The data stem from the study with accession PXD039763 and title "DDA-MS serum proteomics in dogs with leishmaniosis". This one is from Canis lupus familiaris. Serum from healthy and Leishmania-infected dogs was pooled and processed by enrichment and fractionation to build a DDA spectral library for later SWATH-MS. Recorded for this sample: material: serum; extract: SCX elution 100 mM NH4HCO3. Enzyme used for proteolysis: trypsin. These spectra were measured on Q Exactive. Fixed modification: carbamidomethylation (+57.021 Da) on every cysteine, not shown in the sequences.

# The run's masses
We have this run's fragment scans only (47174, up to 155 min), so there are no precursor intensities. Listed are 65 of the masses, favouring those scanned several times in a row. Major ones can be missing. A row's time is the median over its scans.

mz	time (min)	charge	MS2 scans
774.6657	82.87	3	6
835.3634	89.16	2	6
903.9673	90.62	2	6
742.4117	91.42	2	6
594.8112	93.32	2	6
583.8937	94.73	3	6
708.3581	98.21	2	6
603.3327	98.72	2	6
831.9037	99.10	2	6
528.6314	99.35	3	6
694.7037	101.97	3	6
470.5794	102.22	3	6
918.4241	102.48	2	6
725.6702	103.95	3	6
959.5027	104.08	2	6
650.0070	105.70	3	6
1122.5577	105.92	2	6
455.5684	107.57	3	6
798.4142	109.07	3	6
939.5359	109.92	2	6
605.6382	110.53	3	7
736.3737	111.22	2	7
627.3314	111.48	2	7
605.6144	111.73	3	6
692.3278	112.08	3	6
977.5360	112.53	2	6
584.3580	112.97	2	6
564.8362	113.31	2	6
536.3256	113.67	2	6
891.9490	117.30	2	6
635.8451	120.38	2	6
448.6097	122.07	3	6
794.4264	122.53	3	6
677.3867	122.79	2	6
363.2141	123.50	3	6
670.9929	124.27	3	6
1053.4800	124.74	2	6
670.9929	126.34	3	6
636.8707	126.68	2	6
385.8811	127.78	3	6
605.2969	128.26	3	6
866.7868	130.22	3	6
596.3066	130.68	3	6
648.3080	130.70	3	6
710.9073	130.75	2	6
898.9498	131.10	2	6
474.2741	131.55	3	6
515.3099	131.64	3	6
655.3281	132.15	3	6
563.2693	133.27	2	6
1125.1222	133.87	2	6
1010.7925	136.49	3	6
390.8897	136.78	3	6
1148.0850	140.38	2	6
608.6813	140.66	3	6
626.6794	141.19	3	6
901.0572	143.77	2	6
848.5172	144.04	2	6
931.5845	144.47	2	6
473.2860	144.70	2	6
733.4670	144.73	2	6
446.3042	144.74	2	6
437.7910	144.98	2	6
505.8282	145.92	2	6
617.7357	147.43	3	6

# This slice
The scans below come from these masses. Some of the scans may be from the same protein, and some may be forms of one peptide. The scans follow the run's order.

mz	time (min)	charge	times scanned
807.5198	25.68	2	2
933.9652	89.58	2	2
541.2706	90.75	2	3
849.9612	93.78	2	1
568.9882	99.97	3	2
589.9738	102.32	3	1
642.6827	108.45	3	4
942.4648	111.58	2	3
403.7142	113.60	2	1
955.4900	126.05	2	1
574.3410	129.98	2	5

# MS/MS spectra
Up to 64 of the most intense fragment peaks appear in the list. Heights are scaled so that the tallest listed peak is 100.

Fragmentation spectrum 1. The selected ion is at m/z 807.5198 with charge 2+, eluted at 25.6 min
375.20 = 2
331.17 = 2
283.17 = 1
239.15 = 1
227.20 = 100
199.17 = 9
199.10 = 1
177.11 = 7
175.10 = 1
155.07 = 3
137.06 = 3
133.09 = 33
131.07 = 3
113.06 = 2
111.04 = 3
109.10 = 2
Peak assignments: no assignments
Putative peptide: no reliable match

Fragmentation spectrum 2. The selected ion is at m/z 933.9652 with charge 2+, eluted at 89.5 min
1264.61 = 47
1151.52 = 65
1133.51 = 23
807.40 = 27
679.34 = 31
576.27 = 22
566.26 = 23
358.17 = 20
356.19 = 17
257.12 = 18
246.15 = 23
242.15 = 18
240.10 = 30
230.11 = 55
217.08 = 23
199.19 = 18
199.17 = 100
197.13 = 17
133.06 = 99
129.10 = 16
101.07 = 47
Peak assignments:
101.07: immonium Q
133.06: y1
217.08: int SE
230.11: int TQ
242.15: int LQ
246.15: y2
257.12: int QQ
356.19: y3-H2O
358.17: int TQQ
566.26: b5
576.27: b10++
679.34: b6
807.40: b7
1133.51: b10-H2O
1151.52: b10
1264.61: b11
Putative peptide: EAVEHLQQSELTQQLN
Match confidence: 0.90

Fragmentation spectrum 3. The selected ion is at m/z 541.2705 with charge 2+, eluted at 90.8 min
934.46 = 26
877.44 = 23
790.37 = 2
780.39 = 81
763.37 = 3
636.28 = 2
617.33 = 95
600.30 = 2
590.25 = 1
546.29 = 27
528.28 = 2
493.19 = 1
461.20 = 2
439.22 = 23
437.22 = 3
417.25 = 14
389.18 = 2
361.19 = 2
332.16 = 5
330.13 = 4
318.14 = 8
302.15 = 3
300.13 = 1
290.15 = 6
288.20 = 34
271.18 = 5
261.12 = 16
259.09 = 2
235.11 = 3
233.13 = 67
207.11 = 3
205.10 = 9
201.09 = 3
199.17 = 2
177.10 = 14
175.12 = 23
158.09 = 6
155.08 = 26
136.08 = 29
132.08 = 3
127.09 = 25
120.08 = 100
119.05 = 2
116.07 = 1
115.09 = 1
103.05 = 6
Peak assignments:
120.08: immonium F
127.09: int GP-CO
136.08: immonium Y
155.08: int GP
158.09: y1-NH3
175.12: y1
177.10: a2
201.09: int AE
205.10: b2
207.11: int YA-CO
233.13: int PY-CO
235.11: int YA
259.09: int EE
261.12: int PY
271.18: y2-NH3
288.20: y2
302.15: b3
318.14: int GPY
330.13: int AEE
332.16: int PYA
389.18: int GPYA
417.25: y3
439.22: y7++
461.20: int PYAE
493.19: int YAEE
528.28: y4-H2O
546.29: y4
590.25: int PYAEE
600.30: y5-NH3
617.33: y5
763.37: y6-NH3
780.39: y6
877.44: y7
934.46: y8
Putative peptide: FGPYAEELR
Match confidence: 0.99

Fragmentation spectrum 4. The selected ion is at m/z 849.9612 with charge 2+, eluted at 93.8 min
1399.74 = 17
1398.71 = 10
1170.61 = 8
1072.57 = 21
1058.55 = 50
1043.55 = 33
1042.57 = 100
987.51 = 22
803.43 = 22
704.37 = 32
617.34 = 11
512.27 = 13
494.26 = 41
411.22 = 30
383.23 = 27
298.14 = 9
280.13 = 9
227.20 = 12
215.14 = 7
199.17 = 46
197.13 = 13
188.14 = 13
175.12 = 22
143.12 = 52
Peak assignments:
175.12: y1
617.34: y6
704.37: y7
803.43: y8
1058.55: y11
Putative peptide: QAVLTQPASVSGSLGQR
Match confidence: 0.90

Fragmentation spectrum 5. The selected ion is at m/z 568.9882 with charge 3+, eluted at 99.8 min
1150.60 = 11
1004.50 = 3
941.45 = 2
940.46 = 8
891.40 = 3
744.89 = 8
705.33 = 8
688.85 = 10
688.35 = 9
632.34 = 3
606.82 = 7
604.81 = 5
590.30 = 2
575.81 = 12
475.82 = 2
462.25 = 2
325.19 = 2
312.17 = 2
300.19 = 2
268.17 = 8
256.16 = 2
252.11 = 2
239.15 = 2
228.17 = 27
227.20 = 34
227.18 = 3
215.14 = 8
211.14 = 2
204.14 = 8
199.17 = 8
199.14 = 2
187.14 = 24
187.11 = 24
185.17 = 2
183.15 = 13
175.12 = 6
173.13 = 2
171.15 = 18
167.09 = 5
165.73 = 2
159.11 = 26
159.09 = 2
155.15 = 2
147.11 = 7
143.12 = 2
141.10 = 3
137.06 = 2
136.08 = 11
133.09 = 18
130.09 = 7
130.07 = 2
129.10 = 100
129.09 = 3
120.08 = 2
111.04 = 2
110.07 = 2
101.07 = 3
Peak assignments: no assignments
Putative peptide: no confident match

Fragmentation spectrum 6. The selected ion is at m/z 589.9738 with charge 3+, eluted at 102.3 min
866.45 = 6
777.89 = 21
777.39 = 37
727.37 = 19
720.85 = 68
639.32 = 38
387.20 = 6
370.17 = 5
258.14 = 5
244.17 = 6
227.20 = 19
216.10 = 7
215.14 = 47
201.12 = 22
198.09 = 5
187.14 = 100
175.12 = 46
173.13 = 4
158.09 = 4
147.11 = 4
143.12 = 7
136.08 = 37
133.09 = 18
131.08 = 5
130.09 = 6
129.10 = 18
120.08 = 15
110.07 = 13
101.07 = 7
Peak assignments:
136.08: immonium Y
158.09: y1-NH3
175.12: y1
187.14: a2
215.14: b2
370.17: y3-NH3
387.20: y3
639.32: y12++
720.85: y13++
727.37: y7
777.39: y14++
866.45: y8-NH3
Putative peptide: TLIYGSSYRPSGVPDR
Match confidence: 0.90

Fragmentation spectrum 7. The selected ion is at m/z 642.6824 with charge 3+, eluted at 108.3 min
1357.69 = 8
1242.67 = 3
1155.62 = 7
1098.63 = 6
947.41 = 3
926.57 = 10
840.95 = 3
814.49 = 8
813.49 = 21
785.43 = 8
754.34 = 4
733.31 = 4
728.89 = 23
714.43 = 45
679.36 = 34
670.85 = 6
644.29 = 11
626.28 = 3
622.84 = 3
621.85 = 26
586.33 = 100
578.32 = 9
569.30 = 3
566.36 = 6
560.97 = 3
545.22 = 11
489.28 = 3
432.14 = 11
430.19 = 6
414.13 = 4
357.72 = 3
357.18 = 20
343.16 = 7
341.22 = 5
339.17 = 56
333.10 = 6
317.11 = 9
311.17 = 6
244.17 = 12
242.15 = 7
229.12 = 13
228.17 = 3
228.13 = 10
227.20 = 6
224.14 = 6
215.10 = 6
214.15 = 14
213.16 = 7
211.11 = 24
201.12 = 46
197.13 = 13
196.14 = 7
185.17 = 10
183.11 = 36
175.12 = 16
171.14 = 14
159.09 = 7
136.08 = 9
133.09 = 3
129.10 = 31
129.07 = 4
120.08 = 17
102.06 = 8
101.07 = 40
Peak assignments:
101.07: immonium Q
102.06: a1
175.12: y1
185.17: int LV-CO
201.12: a2
211.11: b2-H2O
213.16: int LV
214.15: int QL-CO
215.10: int VD
228.13: int VQ
228.17: int VK
229.12: b2
242.15: int QL
317.11: int DSGG
339.17: b3-H2O
341.22: int VQL
343.16: int GGDL
357.18: b3
357.72: y7++
489.28: y5
569.30: y6-NH3
578.32: y12++
586.33: y6
621.85: y13++
670.85: b13++
679.36: y14++
714.43: y7
728.89: y15++
785.43: y16++
813.49: y8
840.95: y17-NH3++
926.57: y9
1098.63: y11
1242.67: y13
Putative peptide: EVQLVDSGGDLVKPGGSLR
Match confidence: 0.75

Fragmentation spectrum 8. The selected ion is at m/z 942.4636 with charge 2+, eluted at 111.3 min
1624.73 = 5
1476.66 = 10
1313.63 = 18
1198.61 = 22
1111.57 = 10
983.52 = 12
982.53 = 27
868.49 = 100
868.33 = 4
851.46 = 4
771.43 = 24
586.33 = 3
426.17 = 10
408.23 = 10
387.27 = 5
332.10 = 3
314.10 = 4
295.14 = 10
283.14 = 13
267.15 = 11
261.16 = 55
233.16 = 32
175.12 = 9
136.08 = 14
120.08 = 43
Peak assignments:
120.08: immonium F
136.08: immonium Y
175.12: y1
233.16: a2
261.16: b2
267.15: int FF-CO
295.14: int FF
387.27: y3
408.23: b3
426.17: int FYD
771.43: y7
851.46: y8-NH3
868.49: y8
982.53: y9
1111.57: y10
1198.61: y11
1313.63: y12
Putative peptide: IFFYDSENPPASEVIR
Match confidence: 0.99

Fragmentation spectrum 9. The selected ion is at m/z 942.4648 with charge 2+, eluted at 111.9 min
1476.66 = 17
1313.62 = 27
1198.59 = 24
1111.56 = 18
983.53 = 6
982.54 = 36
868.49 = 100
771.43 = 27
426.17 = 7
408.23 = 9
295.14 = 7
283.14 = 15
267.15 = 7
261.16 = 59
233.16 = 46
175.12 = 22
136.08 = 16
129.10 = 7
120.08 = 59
The same precursor as scan 8. Recurring here: that scan's b3, y1, y7, y8, y9, y10, y11 and y12.
Peak assignments:
120.08: immonium F
136.08: immonium Y
175.12: y1
233.16: a2
261.16: b2
267.15: int FF-CO
295.14: int FF
408.23: b3
426.17: int FYD
771.43: y7
868.49: y8
982.54: y9
1111.56: y10
1198.59: y11
1313.62: y12
Putative peptide: IFFYDSENPPASEVIR
Match confidence: 0.99

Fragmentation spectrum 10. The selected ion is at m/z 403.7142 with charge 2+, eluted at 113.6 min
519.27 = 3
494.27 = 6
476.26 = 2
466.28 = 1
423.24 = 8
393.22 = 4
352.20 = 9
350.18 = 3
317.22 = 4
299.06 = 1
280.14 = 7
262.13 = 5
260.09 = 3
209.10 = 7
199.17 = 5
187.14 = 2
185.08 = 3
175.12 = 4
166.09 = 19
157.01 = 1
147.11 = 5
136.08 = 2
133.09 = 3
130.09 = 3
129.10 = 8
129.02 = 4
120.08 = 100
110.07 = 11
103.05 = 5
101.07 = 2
Peak assignments:
110.07: immonium H
120.08: immonium F
166.09: y1
187.14: a2
209.10: int HA
280.14: int HAA
352.20: b3
393.22: int IHAA
423.24: b4
466.28: a5
476.26: b5-H2O
494.27: b5
Putative peptide: TIHAAFF
Match confidence: 0.90

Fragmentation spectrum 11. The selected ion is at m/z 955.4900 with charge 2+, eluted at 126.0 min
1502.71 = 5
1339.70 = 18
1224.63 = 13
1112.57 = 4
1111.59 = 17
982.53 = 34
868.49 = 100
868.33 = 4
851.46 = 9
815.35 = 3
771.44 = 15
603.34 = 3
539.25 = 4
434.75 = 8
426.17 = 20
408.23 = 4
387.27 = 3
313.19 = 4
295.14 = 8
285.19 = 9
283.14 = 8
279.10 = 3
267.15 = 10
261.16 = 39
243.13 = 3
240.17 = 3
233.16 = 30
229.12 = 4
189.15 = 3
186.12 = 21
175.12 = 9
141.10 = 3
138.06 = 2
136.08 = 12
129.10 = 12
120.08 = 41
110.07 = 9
Peak assignments:
120.08: immonium F
136.08: immonium Y
175.12: y1
229.12: int DL
233.16: a2
243.13: int LE
261.16: b2
267.15: int FF-CO
279.10: int YD
295.14: int FF
387.27: y3
408.23: b3
426.17: int FYD
434.75: y8++
539.25: int FYDL
603.34: y5
771.44: y7
851.46: y8-NH3
868.49: y8
982.53: y9
1111.59: y10
1339.70: y12
Putative peptide: IFFYDLENPPASEVIR
Match confidence: 0.99

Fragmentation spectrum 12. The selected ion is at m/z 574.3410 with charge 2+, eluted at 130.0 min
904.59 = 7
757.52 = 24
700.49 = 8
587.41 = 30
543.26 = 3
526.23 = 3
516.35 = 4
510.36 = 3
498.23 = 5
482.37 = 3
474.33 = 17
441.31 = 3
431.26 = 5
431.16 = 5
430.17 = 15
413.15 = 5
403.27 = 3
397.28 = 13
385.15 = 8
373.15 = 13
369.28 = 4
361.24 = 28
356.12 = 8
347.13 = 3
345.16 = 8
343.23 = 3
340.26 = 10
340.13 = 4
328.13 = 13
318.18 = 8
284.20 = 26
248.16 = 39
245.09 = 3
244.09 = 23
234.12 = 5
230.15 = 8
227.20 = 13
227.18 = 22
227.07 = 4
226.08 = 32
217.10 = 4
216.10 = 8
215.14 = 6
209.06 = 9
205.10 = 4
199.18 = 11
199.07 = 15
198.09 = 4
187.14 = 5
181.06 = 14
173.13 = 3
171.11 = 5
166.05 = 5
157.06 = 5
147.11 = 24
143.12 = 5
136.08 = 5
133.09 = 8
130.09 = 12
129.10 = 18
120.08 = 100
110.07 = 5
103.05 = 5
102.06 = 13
Peak assignments:
102.06: a1
120.08: immonium F
129.10: y1-H2O
130.09: y1-NH3
143.12: int GI-CO
147.11: y1
171.11: int GI
187.14: int LT-CO
199.18: int IL-CO
205.10: int FG
215.14: int LT
216.10: a2
226.08: b2-H2O
227.07: b2-NH3
227.18: int IL
230.15: y2-H2O
244.09: b2
248.16: y2
284.20: int GIL
318.18: int FGI
340.26: int ILL
343.23: y3-H2O
361.24: y3
373.15: b3-H2O
397.28: int GILL
430.17: b4-H2O
431.16: b4-NH3
441.31: int LLLT
474.33: y4
543.26: b5-H2O
587.41: y5
700.49: y6
757.52: y7
904.59: y8
Putative peptide: ENFGILLLTK
Match confidence: 0.99

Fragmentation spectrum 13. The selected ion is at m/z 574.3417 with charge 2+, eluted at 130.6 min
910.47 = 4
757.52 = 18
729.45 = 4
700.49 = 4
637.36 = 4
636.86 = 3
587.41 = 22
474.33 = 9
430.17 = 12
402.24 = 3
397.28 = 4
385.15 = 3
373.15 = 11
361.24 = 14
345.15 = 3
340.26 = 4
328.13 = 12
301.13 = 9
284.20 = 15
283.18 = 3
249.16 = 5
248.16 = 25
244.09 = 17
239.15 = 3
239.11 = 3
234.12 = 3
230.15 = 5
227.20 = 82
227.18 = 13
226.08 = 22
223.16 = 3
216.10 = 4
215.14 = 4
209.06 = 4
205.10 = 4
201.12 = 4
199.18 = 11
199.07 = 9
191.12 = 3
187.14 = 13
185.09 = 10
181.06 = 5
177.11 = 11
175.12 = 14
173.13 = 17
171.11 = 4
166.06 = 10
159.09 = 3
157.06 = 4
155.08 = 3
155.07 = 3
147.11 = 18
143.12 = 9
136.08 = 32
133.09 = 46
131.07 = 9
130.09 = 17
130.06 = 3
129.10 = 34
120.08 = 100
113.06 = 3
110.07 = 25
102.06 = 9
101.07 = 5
The same precursor as scan 12. Recurring here: scan 12's b2, y1, y2, y3, y4, y5, y6 and y7.
Peak assignments:
102.06: a1
120.08: immonium F
129.10: y1-H2O
130.09: y1-NH3
147.11: y1
216.10: a2
226.08: b2-H2O
230.15: y2-H2O
244.09: b2
248.16: y2
284.20: int GIL
340.26: int ILL
361.24: y3
373.15: b3-H2O
397.28: int GILL
430.17: b4-H2O
474.33: y4
587.41: y5
700.49: y6
757.52: y7
Putative peptide: ENFGILLLTK
Match confidence: 0.99

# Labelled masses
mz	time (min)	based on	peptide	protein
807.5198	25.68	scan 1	unknown	-
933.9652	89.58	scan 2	EAVEHLQQSELTQQLN	APOA4
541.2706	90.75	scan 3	FGPYAEELR	APOA4
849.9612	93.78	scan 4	QAVLTQPASVSGSLGQR	Ig-like domain-containing protein (A0A8I3Q3W5)
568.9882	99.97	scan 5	unknown	-
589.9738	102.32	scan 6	TLIYGSSYRPSGVPDR	Ig-like domain-containing protein (A0A8I3Q3W5)
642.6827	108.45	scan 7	EVQLVDSGGDLVKPGGSLR (uncertain)	-
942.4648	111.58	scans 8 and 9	IFFYDSENPPASEVIR	PON1
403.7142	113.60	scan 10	TIHAAFF	Lipocalin/cytosolic fatty-acid binding domain-containing protein (A0A8C0NNL4)
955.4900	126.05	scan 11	IFFYDLENPPASEVIR	a variant or close relative of PON1
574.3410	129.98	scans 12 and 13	ENFGILLLTK	Lipocalin/cytosolic fatty-acid binding domain-containing protein (A0A8C0NNL4)

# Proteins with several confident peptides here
- Scans 2 and 3: 2 peptides of Apolipoprotein A-IV (APOA4, A0A8P0SHW2). These scans cover residues 44-59 and 135-143 of its 402 residues.
- Scans 4 and 6: 2 peptides of Ig-like domain-containing protein (A0A8I3Q3W5). These scans cover residues 20-36 and 67-82 of its 127 residues.
- Scans 8, 9 and 11: 2 peptides of Paraoxonase (PON1, A0A8C0NUH5) or of its close relatives.
- Scans 10, 12 and 13: 2 peptides of Lipocalin/cytosolic fatty-acid binding domain-containing protein (A0A8C0NNL4). These scans cover residues 175-181 and 228-237 of its 319 residues.